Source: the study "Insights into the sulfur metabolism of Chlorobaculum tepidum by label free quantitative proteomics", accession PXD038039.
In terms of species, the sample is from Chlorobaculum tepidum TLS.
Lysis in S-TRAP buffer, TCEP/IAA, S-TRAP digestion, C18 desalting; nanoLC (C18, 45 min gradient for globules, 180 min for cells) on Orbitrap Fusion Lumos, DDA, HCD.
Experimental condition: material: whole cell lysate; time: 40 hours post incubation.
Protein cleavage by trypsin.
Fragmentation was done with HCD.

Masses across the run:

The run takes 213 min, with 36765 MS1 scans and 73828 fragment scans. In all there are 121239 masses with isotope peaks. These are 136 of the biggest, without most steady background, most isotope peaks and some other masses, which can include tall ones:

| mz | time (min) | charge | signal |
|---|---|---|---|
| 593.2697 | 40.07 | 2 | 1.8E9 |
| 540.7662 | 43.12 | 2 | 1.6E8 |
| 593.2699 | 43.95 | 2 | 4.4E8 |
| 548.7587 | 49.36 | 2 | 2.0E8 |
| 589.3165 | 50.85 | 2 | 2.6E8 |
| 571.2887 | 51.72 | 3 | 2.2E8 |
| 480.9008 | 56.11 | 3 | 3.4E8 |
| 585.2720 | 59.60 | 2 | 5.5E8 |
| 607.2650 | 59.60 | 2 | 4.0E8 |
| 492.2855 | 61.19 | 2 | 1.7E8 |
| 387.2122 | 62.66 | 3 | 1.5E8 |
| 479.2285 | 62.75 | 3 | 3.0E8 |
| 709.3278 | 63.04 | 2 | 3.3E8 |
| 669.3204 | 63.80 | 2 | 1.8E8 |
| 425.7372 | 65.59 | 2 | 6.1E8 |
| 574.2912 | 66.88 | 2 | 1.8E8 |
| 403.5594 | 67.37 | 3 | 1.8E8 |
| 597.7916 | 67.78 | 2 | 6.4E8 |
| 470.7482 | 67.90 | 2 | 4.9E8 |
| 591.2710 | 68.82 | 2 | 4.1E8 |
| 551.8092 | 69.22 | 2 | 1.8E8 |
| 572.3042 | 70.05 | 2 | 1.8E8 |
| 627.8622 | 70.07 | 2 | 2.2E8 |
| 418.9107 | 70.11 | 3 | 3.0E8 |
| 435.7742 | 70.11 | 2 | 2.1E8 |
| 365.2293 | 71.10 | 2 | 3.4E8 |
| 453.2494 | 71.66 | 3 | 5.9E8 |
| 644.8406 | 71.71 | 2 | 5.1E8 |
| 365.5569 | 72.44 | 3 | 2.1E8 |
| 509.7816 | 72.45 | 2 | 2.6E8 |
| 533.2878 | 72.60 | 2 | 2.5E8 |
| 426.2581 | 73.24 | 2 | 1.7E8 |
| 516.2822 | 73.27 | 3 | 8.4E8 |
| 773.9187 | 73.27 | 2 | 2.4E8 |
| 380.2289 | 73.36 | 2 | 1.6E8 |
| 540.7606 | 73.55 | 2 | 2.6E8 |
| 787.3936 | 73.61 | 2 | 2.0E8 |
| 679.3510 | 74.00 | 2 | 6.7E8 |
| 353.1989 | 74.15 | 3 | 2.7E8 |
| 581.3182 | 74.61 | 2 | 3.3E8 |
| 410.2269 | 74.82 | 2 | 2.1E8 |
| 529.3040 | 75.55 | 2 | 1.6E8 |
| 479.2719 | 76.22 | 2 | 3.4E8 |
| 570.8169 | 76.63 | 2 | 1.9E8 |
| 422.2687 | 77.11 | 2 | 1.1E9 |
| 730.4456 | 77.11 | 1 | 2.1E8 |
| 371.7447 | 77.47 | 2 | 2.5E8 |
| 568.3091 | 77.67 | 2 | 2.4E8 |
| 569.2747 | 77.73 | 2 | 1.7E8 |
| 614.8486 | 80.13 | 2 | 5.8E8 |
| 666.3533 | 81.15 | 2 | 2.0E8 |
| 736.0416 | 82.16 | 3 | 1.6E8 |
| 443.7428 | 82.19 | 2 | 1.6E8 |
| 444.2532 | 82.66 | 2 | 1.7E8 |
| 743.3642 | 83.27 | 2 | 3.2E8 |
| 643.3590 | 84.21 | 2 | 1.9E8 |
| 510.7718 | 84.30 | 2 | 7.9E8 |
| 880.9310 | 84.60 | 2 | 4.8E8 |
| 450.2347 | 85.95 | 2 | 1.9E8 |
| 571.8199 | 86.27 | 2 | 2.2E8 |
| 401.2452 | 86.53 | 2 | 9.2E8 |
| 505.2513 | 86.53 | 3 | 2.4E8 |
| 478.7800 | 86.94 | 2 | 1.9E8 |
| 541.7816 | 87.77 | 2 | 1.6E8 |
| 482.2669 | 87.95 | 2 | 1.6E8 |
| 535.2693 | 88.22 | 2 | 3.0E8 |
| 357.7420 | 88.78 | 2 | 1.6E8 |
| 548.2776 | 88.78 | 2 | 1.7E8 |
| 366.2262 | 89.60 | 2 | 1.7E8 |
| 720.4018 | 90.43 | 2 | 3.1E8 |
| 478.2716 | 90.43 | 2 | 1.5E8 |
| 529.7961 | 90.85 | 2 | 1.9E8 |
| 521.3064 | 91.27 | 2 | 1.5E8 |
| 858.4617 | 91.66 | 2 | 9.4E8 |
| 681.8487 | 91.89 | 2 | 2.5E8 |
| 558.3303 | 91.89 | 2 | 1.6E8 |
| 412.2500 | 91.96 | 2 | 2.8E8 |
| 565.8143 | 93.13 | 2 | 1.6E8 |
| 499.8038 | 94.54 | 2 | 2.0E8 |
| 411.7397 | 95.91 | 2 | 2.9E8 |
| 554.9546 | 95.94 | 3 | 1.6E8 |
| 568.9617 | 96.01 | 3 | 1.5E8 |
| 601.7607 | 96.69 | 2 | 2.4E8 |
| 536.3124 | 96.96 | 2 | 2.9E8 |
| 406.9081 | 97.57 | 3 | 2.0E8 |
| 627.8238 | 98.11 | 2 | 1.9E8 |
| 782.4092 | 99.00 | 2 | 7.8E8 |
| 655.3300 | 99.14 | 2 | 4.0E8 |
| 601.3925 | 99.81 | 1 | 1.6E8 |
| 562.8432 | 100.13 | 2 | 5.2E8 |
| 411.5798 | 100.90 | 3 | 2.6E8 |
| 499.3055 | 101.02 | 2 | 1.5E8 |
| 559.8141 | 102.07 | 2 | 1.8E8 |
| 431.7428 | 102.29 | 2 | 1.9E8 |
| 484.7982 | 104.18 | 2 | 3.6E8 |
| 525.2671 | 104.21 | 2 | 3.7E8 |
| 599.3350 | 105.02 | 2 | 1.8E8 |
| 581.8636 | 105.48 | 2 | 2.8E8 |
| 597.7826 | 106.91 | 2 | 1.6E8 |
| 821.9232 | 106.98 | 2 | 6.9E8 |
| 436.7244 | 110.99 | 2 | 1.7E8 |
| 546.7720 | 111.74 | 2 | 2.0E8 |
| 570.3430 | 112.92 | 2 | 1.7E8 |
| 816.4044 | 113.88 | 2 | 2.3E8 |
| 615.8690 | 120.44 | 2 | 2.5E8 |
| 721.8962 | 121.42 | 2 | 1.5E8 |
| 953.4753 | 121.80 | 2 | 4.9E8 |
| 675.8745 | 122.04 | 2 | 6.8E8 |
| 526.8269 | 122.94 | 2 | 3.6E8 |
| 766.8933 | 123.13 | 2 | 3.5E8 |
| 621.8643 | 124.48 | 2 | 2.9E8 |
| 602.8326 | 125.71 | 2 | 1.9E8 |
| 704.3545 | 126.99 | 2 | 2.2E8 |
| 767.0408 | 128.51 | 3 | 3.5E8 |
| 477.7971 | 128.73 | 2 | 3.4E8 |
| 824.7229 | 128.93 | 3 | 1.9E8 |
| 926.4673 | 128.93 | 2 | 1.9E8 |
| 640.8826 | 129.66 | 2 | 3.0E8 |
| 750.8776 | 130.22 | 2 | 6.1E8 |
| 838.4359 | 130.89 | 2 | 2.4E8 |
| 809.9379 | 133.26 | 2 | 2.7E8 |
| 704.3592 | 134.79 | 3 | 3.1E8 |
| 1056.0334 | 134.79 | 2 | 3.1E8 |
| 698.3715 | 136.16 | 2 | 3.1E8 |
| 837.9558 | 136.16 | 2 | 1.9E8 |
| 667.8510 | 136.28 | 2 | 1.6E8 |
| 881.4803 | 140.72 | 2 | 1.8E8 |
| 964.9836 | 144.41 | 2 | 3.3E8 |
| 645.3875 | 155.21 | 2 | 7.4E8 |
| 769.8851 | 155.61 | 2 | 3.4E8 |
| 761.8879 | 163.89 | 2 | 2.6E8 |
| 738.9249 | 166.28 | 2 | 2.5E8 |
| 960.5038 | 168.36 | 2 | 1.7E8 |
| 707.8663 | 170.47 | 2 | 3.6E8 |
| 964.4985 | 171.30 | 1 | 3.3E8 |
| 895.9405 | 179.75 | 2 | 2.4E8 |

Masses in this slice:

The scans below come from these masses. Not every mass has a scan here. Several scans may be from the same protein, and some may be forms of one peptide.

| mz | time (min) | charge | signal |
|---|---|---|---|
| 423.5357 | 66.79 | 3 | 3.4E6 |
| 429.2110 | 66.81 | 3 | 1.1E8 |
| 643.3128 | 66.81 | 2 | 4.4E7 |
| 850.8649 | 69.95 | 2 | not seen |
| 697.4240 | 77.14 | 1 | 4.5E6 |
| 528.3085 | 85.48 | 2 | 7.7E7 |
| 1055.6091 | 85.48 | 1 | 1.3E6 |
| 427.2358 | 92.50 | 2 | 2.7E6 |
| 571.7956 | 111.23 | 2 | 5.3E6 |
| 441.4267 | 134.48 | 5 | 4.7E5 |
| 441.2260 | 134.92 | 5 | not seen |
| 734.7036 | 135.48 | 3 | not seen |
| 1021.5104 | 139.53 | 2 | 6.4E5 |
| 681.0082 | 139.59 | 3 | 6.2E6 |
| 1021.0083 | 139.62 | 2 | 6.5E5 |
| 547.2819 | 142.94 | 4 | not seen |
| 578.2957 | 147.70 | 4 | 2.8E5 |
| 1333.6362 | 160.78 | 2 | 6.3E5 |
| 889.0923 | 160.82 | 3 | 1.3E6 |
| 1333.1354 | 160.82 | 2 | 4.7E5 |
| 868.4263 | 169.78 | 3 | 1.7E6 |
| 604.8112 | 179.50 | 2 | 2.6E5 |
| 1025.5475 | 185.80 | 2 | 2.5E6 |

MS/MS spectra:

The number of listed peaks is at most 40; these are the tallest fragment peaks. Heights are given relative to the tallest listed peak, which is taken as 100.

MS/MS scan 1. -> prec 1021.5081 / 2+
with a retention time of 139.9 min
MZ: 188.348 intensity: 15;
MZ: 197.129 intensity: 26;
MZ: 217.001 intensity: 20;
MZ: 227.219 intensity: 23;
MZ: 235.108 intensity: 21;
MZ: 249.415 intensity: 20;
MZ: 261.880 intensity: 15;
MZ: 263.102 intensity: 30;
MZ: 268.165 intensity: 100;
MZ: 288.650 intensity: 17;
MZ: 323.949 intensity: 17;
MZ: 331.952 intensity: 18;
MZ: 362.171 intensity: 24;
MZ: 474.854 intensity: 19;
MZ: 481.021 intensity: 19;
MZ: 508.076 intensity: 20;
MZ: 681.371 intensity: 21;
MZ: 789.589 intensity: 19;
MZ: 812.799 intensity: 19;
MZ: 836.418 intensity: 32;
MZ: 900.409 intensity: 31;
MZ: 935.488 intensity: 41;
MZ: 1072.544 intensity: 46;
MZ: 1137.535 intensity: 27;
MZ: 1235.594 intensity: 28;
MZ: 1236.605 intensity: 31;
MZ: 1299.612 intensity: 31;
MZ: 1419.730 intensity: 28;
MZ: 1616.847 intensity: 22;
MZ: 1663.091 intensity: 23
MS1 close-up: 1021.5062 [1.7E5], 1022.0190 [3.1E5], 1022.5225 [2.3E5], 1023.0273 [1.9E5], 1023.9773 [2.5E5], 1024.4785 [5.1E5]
What each peak is:
ion	m/z
y8	900.409
y11 +YHV	1299.612
b2 +FD	263.102
b3 +V	362.171
y8-CH4SO	836.418
y9-CH4SO	935.488
y10-CH4SO	1072.544
y13-CH4SO	1419.730
a2	235.108
Putative peptide: FDVPVAIYHVSGEYAM(ox)VK picked at isotope +1 (tentative, 60%)

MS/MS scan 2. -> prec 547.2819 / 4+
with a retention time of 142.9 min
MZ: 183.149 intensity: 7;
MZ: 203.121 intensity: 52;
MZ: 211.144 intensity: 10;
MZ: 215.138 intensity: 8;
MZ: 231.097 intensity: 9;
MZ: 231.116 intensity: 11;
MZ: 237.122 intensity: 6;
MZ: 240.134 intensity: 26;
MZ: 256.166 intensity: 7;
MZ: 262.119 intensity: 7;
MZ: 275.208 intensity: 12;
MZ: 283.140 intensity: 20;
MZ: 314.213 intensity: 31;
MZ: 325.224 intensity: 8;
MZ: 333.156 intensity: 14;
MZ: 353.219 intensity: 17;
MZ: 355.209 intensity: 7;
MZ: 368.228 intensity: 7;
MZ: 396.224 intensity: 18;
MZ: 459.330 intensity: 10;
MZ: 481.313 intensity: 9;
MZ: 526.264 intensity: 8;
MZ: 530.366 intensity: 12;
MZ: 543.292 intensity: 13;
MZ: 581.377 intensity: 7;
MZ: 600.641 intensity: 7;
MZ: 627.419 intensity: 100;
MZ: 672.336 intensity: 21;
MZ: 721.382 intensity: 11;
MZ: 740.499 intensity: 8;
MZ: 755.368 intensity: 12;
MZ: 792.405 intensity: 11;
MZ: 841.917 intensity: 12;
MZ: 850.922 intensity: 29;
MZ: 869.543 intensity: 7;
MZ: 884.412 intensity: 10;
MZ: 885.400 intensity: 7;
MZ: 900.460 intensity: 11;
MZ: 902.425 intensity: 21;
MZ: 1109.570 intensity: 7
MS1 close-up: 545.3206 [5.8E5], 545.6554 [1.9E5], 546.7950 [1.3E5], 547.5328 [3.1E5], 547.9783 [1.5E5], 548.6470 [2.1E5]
What each peak is:
ion	m/z
y3 +HAK	355.209
y5 +LL	581.377
y9	1109.570
y12++ +FGK	721.382
y15++ +GSD	850.922
y16++ +V	900.460
y16+++	600.641
b2 +MV	231.116
b6	543.292
y15-H2O++	841.917
a2	203.121
internal-VGV	256.166
Putative peptide: MVGVVGSDFGKEHFDLLHAK (good, 90%)

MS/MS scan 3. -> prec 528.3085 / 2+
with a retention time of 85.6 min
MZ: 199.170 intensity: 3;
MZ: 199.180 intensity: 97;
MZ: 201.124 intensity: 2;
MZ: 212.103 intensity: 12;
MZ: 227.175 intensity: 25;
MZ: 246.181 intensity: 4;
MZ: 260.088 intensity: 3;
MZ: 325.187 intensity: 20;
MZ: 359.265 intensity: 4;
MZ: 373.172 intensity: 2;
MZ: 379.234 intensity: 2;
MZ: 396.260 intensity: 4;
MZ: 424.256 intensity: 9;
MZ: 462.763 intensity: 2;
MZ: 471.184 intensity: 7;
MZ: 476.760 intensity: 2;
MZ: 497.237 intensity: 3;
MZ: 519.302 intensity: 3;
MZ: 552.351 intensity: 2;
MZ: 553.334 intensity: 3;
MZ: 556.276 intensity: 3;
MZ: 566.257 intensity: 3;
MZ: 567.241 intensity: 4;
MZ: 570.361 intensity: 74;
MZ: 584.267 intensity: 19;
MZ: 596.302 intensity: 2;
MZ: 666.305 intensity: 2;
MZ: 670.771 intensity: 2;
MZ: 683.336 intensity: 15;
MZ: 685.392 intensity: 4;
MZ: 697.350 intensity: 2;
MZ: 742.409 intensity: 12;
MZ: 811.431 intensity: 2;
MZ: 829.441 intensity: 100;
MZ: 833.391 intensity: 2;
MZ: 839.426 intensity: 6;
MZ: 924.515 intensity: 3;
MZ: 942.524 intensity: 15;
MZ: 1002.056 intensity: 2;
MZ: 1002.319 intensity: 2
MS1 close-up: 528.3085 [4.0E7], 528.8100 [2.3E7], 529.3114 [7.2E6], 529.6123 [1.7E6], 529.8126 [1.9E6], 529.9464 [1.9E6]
What each peak is:
ion	m/z
y2 +VK	246.181
y3 +L	359.265
y5 +PN	570.361
y6 +D	685.392
y7 +G	742.409
y8 +S	829.441
y9 +L	942.524
b2 +LL	227.175
b7	697.350
y5-NH3	553.334
y8-H2O	811.431
y9-H2O	924.515
y9-H2O++	462.763
a2	199.180
precursor-H2O++	519.302
internal-LS	201.124
internal-PN	212.103
internal-SGD	260.088
internal-PNL	325.187
internal-LSGD	373.172
internal-PNLV	424.256
Putative peptide: LLSGDPNLVK (firm, 99%)

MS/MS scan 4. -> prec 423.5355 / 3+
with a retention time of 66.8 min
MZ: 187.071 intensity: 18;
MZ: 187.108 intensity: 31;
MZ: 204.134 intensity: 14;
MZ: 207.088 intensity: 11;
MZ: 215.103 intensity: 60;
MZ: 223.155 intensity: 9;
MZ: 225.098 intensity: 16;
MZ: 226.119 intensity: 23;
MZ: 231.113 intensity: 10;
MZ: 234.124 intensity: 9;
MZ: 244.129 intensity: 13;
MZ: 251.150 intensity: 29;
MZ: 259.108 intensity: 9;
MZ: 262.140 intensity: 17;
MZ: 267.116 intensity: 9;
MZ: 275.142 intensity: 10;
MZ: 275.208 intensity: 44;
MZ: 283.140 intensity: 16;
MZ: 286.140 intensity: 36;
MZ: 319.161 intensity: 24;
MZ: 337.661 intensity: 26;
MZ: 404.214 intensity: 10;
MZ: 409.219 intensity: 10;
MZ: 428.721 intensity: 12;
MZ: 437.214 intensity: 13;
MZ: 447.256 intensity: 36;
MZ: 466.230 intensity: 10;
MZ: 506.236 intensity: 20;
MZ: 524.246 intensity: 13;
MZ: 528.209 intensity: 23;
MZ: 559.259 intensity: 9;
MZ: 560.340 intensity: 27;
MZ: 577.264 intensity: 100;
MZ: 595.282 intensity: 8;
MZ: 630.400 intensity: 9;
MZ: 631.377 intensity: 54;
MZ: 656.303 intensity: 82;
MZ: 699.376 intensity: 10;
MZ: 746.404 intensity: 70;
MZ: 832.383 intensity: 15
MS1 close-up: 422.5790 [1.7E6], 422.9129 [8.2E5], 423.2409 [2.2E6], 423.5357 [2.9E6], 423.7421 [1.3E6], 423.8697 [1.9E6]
What each peak is:
ion	m/z
y2 +DK	262.140
y3 +G	319.161
y4 +F	466.230
y5 +Q(-nh3)	577.264
y6++ +P	337.661
y8 +SA	832.383
b2 +DA	187.071
b4 +LH	437.214
b5 +S	524.246
b6 +A	595.282
y2-H2O	244.129
y6-H2O	656.303
b5-H2O	506.236
a4	409.219
internal-PQ(-nh3)FGD	528.209
Putative peptide: DALHSAPQ(-nh3)FGDK (fair, 75%)

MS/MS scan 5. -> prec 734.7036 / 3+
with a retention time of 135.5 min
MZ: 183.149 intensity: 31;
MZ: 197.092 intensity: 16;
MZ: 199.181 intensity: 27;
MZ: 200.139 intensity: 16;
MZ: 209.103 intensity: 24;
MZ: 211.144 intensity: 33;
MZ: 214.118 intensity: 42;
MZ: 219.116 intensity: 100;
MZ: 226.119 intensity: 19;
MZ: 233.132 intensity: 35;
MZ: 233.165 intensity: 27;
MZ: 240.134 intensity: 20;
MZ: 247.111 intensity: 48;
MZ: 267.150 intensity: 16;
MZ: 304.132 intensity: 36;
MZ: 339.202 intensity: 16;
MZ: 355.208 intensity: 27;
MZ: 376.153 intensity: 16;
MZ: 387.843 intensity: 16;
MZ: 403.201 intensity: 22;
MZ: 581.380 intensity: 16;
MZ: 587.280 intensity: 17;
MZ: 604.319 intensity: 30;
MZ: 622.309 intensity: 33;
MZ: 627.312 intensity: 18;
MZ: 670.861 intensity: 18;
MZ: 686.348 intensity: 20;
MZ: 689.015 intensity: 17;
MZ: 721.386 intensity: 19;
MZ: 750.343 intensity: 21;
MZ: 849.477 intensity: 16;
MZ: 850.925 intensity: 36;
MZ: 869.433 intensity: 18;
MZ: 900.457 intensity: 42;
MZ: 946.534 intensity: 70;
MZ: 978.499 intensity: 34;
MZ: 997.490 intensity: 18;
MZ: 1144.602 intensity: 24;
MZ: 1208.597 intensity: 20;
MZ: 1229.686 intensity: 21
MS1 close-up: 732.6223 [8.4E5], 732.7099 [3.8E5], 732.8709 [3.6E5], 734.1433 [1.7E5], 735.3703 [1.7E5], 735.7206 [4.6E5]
Relative to scan 2, the neutral mass is about 15.99 Da heavier. The peaks in common include that scan's y3, y5, y12++, y15++ and y16++. Moved by the same mass: scan 2's b2 to 247.111.
What each peak is:
ion	m/z
y3 +HAK	355.208
y5 +LL	581.380
y12++	721.386
y15++ +GSD	850.925
y16++ +V	900.457
y18++ +GV	978.499
b2 +M(ox)V	247.111
b3 +G	304.132
b4 +V	403.201
y2-H2O	200.139
b3-CH4SO	240.134
b4-CH4SO	339.202
a2	219.116
Putative peptide: M(ox)VGVVGSDFGKEHFDLLHAK (good, 90%)

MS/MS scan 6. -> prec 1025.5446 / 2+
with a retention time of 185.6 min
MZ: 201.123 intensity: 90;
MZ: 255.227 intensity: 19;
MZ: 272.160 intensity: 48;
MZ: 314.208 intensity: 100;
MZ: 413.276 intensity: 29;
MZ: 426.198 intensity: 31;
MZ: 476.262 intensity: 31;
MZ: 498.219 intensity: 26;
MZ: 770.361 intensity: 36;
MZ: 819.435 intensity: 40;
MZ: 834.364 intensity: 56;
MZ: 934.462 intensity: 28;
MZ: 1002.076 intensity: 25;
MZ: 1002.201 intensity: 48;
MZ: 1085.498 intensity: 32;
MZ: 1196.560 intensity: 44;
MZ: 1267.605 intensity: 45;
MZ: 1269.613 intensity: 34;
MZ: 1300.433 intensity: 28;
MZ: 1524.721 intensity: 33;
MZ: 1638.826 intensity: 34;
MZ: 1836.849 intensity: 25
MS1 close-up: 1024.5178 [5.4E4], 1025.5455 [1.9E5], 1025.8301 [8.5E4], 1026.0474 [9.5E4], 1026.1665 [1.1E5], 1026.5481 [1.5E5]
What each peak is:
ion	m/z
y4	476.262
y7 +IET	819.435
y8 +D	934.462
y10 +FD	1196.560
y11 +A	1267.605
y14 +GSL	1524.721
b2 +SL	201.123
b3 +L	314.208
b4 +V	413.276
internal-SLA	272.160
Putative peptide: SLLVIGSLAFDDIETPFGR (firm, 99%)

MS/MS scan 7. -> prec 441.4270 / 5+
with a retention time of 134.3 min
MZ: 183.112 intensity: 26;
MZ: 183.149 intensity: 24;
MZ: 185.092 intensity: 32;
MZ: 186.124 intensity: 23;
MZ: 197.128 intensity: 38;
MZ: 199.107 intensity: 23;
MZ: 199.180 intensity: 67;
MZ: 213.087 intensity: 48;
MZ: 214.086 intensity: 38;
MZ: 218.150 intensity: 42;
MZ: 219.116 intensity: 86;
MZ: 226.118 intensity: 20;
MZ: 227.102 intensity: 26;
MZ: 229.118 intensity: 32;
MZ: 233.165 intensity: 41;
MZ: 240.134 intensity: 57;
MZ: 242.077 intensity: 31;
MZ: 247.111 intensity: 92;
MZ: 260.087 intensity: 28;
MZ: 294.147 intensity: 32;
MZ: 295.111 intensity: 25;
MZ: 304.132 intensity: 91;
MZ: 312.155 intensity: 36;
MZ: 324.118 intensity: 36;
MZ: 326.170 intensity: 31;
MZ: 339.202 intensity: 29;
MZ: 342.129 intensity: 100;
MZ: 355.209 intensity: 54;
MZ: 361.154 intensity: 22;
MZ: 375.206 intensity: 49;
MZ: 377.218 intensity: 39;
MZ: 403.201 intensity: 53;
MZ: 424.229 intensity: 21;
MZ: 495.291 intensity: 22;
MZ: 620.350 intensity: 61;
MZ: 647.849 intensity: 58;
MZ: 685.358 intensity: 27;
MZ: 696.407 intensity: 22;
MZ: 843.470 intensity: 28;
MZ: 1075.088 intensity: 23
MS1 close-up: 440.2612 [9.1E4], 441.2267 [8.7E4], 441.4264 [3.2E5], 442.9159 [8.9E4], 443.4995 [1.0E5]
What each peak is:
ion	m/z
y2 +AK	218.150
y3 +H	355.209
y6 +DLL	696.407
y7 +F	843.470
y11++	647.849
b2 +M(ox)V	247.111
b3 +G	304.132
b4 +V	403.201
b2-CH4SO	183.112
b3-CH4SO	240.134
b4-CH4SO	339.202
b6-CH4SO	495.291
a2	219.116
a4	375.206
internal-GSD-H2O	242.077
internal-GSD	260.087
Putative peptide: M(ox)VGVVGSDFGKEHFDLLHAK picked at isotope +1 (good, 90%)

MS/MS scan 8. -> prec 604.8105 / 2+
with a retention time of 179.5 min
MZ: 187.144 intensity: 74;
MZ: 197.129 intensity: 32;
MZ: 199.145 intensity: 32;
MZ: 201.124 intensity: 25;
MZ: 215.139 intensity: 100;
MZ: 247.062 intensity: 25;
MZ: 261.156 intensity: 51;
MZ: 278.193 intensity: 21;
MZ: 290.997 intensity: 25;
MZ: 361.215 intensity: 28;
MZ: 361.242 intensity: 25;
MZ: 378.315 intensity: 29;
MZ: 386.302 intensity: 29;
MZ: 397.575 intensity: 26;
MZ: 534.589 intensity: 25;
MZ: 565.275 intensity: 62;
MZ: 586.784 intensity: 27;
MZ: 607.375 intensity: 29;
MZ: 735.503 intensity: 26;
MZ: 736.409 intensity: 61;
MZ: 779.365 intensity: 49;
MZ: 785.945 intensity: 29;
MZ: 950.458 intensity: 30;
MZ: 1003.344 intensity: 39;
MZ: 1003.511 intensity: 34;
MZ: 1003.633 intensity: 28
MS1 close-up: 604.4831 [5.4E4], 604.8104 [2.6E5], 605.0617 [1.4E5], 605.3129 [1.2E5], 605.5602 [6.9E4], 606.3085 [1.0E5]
What each peak is: none made
Putative peptide: unassigned

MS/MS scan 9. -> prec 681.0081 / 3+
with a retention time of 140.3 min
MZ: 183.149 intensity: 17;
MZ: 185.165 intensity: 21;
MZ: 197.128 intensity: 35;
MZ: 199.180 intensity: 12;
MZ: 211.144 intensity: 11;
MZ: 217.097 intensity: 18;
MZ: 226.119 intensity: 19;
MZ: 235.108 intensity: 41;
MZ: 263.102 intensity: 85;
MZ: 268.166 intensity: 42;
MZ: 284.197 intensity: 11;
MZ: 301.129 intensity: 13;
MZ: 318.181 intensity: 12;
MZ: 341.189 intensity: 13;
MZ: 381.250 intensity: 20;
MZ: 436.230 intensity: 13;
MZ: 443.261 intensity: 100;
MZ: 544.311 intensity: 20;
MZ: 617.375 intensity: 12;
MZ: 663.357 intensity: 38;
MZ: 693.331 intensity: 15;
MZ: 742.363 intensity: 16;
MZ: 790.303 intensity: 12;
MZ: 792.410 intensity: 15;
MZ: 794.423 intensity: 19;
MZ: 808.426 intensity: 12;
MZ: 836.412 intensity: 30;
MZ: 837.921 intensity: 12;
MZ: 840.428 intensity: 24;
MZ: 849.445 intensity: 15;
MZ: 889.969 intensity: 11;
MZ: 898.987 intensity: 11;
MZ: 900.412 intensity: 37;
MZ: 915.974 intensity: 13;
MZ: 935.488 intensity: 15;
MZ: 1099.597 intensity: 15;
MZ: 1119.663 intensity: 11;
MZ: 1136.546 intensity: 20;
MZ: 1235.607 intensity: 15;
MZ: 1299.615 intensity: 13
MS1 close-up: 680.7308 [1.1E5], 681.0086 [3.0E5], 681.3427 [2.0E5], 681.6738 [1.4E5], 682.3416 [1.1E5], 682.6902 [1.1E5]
What each peak is:
ion	m/z
y8	900.412
y10 +HV	1136.546
y11 +Y	1299.615
y13++ +AI	742.363
y15++ +PV	840.428
y16++ +V	889.969
b2 +FD	263.102
y8-CH4SO	836.412
y9-CH4SO	935.488
y11-CH4SO	1235.607
y15-CH4SO++	808.426
a2	235.108
internal-PVA	268.166
internal-VAI	284.197
internal-PVAI	381.250
internal-PVAIY	544.311
Putative peptide: FDVPVAIYHVSGEYAM(ox)VK (good, 90%)

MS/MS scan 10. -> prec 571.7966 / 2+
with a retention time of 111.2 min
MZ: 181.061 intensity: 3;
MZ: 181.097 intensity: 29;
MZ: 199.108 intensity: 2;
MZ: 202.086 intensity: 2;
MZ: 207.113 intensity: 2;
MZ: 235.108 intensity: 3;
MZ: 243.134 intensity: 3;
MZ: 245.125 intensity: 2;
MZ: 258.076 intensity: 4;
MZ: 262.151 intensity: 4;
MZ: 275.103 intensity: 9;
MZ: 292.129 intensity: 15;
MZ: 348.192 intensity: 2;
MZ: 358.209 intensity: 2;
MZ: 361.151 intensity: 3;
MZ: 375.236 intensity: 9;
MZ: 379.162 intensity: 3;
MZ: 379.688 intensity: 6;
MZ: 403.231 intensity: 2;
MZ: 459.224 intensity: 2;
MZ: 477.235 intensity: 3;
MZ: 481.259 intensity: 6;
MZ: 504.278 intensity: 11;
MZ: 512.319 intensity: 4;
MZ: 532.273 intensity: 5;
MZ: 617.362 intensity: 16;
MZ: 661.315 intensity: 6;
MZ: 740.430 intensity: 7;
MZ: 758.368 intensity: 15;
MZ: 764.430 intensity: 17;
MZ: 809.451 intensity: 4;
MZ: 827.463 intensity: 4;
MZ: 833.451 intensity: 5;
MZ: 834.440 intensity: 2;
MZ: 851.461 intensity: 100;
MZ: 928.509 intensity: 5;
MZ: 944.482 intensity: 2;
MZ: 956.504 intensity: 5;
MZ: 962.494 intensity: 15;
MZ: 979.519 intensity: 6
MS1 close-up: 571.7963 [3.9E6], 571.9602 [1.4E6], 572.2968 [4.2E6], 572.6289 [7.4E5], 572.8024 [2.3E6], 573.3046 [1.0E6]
What each peak is:
ion	m/z
y2 +SR	262.151
y3 +L	375.236
y4 +E	504.278
y5 +L	617.362
y6 +F	764.430
y7 +S	851.461
y8 +Q	979.519
b2 +YQ	292.129
b3 +S	379.162
y2-NH3	245.125
y3-NH3	358.209
y7-H2O	833.451
y7-NH3	834.440
y8-NH3	962.494
y8-H2O++	481.259
b2-NH3	275.103
b3-H2O	361.151
internal-SF-CO	207.113
internal-SF	235.108
internal-LE	243.134
internal-SFL	348.192
internal-SFLE	477.235
Putative peptide: YQSFLELSR (firm, 99%)

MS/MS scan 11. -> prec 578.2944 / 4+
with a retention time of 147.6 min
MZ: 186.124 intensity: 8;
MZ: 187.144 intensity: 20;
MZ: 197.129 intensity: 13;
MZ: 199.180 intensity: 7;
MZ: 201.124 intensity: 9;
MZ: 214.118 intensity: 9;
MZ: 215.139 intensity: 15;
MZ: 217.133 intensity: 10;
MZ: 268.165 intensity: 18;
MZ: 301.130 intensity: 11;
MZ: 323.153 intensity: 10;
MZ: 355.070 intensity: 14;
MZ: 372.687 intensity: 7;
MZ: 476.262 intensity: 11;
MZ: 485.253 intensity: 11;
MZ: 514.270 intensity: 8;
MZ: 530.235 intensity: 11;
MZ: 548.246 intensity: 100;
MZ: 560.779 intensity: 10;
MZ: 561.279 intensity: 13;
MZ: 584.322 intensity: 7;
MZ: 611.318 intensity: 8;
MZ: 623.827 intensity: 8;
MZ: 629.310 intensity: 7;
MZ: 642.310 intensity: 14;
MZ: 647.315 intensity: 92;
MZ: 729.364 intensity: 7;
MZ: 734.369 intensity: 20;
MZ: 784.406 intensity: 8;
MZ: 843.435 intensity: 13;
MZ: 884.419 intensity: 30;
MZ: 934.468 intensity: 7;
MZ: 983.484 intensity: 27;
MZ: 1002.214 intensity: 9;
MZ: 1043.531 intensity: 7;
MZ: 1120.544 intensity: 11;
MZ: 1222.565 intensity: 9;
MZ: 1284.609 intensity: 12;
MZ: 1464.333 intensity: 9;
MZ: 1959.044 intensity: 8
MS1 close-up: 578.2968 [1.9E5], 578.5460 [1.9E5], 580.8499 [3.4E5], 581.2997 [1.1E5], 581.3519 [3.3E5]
What each peak is:
ion	m/z
y5	611.318
y8 +SGE	884.419
y9 +V	983.484
y10 +H	1120.544
y10++	560.779
y11++ +Y	642.310
y13++ +AI	734.369
b4	548.246
b5 +V	647.315
b6++ +P	372.687
b7 +V	843.435
b4-H2O	530.235
b5-H2O	629.310
internal-VP	197.129
internal-PVA	268.165
internal-YH	301.130
internal-AIYH	485.253
y10++ M+1	561.279
Putative peptide: ERFDVPVAIYHVSGEYAMVK (good, 90%)

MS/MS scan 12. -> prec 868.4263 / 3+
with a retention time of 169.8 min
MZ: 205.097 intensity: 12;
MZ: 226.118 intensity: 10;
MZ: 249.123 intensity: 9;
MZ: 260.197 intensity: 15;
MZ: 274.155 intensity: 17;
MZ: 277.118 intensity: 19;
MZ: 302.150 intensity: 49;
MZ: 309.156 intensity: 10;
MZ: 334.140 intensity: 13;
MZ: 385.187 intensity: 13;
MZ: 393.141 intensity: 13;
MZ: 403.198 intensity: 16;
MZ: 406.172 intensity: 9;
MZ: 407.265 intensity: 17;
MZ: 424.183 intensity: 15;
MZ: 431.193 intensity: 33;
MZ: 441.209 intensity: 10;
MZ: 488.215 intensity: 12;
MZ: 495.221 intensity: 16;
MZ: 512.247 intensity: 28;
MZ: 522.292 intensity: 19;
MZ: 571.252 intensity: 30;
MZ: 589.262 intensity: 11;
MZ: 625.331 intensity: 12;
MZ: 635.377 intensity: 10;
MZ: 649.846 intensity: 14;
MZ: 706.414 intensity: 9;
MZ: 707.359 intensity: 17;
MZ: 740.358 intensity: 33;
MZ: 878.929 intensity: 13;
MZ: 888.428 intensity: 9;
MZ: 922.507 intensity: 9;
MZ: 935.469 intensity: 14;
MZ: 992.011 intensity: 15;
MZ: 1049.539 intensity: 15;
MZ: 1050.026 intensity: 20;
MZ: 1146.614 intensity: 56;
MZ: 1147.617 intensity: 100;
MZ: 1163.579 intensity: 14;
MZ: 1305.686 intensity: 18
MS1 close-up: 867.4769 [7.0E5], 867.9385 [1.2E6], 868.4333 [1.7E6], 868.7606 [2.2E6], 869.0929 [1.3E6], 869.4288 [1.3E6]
What each peak is:
ion	m/z
y10++	649.846
y11++ +D	707.359
y14++ +EVD	878.929
y15++ +L	935.469
y16++ +L	992.011
y19++ +DLD	1163.579
b3 +YND	393.141
b4-H2O	488.215
Putative peptide: YNDLDLLEVDDRYQSFLELSR (good, 90%)

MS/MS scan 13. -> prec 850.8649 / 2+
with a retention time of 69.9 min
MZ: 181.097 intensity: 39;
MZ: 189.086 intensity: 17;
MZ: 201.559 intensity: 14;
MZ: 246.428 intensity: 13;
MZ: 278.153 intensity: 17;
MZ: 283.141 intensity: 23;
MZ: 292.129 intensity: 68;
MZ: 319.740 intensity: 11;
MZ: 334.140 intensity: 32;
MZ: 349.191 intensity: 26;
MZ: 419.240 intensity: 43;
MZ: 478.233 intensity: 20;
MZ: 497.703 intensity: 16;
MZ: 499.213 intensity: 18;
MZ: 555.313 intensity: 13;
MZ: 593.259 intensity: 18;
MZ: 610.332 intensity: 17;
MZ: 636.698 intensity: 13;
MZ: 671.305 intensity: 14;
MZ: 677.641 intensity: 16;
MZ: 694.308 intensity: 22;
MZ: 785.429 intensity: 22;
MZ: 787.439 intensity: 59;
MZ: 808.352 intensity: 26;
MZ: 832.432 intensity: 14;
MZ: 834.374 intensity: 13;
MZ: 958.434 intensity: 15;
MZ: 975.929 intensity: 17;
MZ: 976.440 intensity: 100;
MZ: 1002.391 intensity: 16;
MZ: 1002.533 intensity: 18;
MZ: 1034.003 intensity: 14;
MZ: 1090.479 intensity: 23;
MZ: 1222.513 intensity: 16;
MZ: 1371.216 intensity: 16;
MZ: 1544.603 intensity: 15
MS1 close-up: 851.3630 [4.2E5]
What each peak is:
ion	m/z
y2 +MK	278.153
y3 +A	349.191
y4 +E	478.233
y5 +D	593.259
y6 +T	694.308
y7 +N	808.352
y9 +PA	976.440
y10 +N	1090.479
b2 +ST	189.086
y9-H2O	958.434
b3-H2O	334.140
internal-NPA	283.141
internal-PANTD	499.213
Putative peptide: STYQMNPANTDEAMK (firm, 99%)

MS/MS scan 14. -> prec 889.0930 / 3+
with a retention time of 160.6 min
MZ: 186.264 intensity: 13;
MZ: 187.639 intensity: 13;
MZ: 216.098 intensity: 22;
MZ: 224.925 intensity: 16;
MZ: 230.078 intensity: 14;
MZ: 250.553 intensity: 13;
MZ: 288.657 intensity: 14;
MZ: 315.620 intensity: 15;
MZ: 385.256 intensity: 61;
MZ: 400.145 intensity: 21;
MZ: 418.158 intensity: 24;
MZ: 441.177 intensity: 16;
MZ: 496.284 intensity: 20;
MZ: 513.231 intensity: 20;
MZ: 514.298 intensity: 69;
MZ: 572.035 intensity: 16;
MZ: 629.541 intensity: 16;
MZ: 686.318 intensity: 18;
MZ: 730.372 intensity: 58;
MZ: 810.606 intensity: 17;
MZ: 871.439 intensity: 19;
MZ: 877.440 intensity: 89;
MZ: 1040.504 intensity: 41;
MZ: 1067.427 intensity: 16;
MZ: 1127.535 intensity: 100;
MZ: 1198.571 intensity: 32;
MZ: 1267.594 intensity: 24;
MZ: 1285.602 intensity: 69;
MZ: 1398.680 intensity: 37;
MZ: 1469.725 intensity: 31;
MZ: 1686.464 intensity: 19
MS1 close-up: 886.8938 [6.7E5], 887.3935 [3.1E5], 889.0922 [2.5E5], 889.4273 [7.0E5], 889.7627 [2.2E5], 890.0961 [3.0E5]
What each peak is:
ion	m/z
y3 +PIR	385.256
y4 +E	514.298
y6 +TD	730.372
y7 +F	877.440
y8 +Y	1040.504
y9 +S	1127.535
y10 +A	1198.571
y11 +S	1285.602
y12 +L	1398.680
y13 +A	1469.725
b4	418.158
y4-H2O	496.284
b4-H2O	400.145
b5-H2O	513.231
internal-NT	216.098
internal-DN	230.078
Putative peptide: SDNTLGGSSTYIALSASYFTDEPIR (good, 90%)

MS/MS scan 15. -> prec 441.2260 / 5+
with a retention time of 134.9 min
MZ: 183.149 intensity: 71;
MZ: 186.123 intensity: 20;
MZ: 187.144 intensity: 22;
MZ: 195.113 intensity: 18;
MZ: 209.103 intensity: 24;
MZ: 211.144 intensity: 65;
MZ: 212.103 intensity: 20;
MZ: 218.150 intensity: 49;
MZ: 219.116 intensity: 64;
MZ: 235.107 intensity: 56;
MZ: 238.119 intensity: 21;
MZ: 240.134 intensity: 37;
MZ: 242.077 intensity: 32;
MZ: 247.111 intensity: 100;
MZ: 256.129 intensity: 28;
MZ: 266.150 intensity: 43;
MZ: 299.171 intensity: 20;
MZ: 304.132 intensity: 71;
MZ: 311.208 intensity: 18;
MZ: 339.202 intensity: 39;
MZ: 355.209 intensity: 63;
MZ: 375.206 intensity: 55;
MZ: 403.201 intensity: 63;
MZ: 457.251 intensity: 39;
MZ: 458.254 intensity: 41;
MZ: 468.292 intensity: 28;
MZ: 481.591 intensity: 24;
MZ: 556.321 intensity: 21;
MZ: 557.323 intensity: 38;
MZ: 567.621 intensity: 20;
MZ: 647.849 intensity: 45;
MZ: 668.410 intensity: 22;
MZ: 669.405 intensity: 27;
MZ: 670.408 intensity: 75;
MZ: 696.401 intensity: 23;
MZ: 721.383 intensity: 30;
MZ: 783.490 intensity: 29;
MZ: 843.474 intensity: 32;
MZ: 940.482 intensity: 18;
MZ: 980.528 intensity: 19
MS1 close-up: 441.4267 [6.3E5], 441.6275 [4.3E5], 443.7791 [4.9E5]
Same neutral mass as scan 5, in a different charge state. Recurring here: scan 5's b2, b3, b4, y3 and y12++.
What each peak is:
ion	m/z
y2 +AK	218.150
y3 +H	355.209
y4 +L	468.292
y6 +DL	696.401
y7 +F	843.474
y8 +H	980.528
y11++ +GKE	647.849
y12++ +F	721.383
y15+++ +GSD	567.621
b2 +M(ox)V	247.111
b3 +G	304.132
b4 +V	403.201
b3-CH4SO	240.134
b4-CH4SO	339.202
a2	219.116
a4	375.206
Putative peptide: M(ox)VGVVGSDFGKEHFDLLHAK (firm, 99%)

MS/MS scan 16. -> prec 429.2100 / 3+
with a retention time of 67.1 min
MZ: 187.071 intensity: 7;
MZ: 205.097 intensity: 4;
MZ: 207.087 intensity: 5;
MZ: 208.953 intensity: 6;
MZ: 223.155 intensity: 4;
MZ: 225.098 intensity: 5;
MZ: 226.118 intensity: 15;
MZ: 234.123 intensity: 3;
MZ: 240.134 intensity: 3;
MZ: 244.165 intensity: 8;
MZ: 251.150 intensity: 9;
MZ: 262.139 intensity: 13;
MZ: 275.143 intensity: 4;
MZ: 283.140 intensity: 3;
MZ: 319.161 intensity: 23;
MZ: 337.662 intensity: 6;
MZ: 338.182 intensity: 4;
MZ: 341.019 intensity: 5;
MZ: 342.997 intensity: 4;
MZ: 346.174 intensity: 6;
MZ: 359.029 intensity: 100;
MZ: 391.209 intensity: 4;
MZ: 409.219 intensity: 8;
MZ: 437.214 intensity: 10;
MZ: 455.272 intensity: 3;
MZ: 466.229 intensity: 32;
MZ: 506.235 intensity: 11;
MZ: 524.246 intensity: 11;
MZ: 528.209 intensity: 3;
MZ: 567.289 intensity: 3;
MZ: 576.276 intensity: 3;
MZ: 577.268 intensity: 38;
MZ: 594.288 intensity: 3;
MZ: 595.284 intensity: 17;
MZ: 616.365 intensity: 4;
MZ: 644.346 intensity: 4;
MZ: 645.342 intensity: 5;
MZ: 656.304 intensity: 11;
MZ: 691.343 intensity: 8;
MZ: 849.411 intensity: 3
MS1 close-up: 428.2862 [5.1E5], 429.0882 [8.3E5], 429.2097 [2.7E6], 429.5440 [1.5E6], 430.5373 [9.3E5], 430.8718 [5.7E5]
What each peak is:
ion	m/z
y2 +DK	262.139
y3 +G	319.161
y4 +F	466.229
y5 +Q	594.288
y6 +P	691.343
y6++	346.174
y8 +SA	849.411
b2 +DA	187.071
b4 +LH	437.214
b5 +S	524.246
b6 +A	595.284
y5-H2O	576.276
b5-H2O	506.235
b6-H2O	577.268
a4	409.219
a6	567.289
internal-FG	205.097
internal-HS-H2O	207.087
internal-LH-CO	223.155
internal-HS	225.098
internal-PQ	226.118
internal-LH	251.150
internal-LHS	338.182
Putative peptide: DALHSAPQFGDK (firm, 99%)

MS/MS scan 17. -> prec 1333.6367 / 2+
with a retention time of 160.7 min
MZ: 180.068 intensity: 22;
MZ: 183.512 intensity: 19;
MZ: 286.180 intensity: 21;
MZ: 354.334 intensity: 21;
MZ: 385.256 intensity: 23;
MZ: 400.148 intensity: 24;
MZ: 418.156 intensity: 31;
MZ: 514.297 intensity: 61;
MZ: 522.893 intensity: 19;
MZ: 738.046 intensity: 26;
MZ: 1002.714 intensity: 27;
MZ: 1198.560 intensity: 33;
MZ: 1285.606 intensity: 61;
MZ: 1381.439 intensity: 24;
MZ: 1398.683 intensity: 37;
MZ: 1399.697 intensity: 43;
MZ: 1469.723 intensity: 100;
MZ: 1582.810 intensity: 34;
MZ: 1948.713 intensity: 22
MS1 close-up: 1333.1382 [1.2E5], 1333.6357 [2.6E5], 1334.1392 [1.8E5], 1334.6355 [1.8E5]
What each peak is:
ion	m/z
y3 +PIR	385.256
y4 +E	514.297
y10	1198.560
y11 +S	1285.606
y12 +L	1398.683
y13 +A	1469.723
y14 +I	1582.810
b4	418.156
b4-H2O	400.148
y12 M+1	1399.697
Putative peptide: SDNTLGGSSTYIALSASYFTDEPIR picked at isotope +1 (good, 90%)

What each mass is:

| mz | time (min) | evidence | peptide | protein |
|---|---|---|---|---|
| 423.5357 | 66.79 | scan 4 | DALHSAPQ(-nh3)FGDK (uncertain) | hemB, if the peptide is right |
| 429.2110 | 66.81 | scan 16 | DALHSAPQFGDK | hemB |
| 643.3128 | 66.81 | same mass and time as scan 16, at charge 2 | DALHSAPQFGDK | hemB |
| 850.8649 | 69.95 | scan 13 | STYQMNPANTDEAMK | hemB |
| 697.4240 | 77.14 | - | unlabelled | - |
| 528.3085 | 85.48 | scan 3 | LLSGDPNLVK | Carbohydrate kinase, PfkB family (Q8KDR9) |
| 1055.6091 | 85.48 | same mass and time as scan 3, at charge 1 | LLSGDPNLVK | Carbohydrate kinase, PfkB family (Q8KDR9) |
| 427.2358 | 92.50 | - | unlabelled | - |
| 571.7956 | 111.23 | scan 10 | YQSFLELSR | Carbohydrate kinase, PfkB family (Q8KDR9) |
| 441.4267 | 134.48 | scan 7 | M(ox)VGVVGSDFGKEHFDLLHAK picked at isotope +1 | Carbohydrate kinase, PfkB family (Q8KDR9) |
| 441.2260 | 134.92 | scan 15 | M(ox)VGVVGSDFGKEHFDLLHAK | Carbohydrate kinase, PfkB family (Q8KDR9) |
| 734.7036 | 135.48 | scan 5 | M(ox)VGVVGSDFGKEHFDLLHAK | Carbohydrate kinase, PfkB family (Q8KDR9) |
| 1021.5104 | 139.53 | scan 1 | FDVPVAIYHVSGEYAM(ox)VK picked at isotope +1 (uncertain) | hemB, if the peptide is right |
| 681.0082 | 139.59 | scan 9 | FDVPVAIYHVSGEYAM(ox)VK | hemB |
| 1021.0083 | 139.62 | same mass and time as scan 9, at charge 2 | FDVPVAIYHVSGEYAM(ox)VK | hemB |
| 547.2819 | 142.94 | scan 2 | MVGVVGSDFGKEHFDLLHAK | Carbohydrate kinase, PfkB family (Q8KDR9) |
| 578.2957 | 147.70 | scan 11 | ERFDVPVAIYHVSGEYAMVK | hemB |
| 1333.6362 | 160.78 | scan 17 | SDNTLGGSSTYIALSASYFTDEPIR picked at isotope +1 | Carbohydrate kinase, PfkB family (Q8KDR9) |
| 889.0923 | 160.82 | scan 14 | SDNTLGGSSTYIALSASYFTDEPIR | Carbohydrate kinase, PfkB family (Q8KDR9) |
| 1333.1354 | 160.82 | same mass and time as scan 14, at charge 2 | SDNTLGGSSTYIALSASYFTDEPIR | Carbohydrate kinase, PfkB family (Q8KDR9) |
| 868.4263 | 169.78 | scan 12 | YNDLDLLEVDDRYQSFLELSR | Carbohydrate kinase, PfkB family (Q8KDR9) |
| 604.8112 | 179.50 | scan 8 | unlabelled | - |
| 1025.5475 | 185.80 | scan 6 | SLLVIGSLAFDDIETPFGR | Carbohydrate kinase, PfkB family (Q8KDR9) |

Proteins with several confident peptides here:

- Scans 2, 3, 5, 6, 7, 10, 12, 14, 15 and 17: 6 peptides of Carbohydrate kinase, PfkB family (CT0976, Q8KDR9). These scans cover residues 2-65, 179-188 and 281-301 of its 304 residues.
- Scans 9, 11, 13 and 16: 4 peptides of Delta-aminolevulinic acid dehydratase (hemB, Q8KCJ0). These scans cover residues 211-237 and 267-286 of its 328 residues. Scans 1 and 4 may belong here too.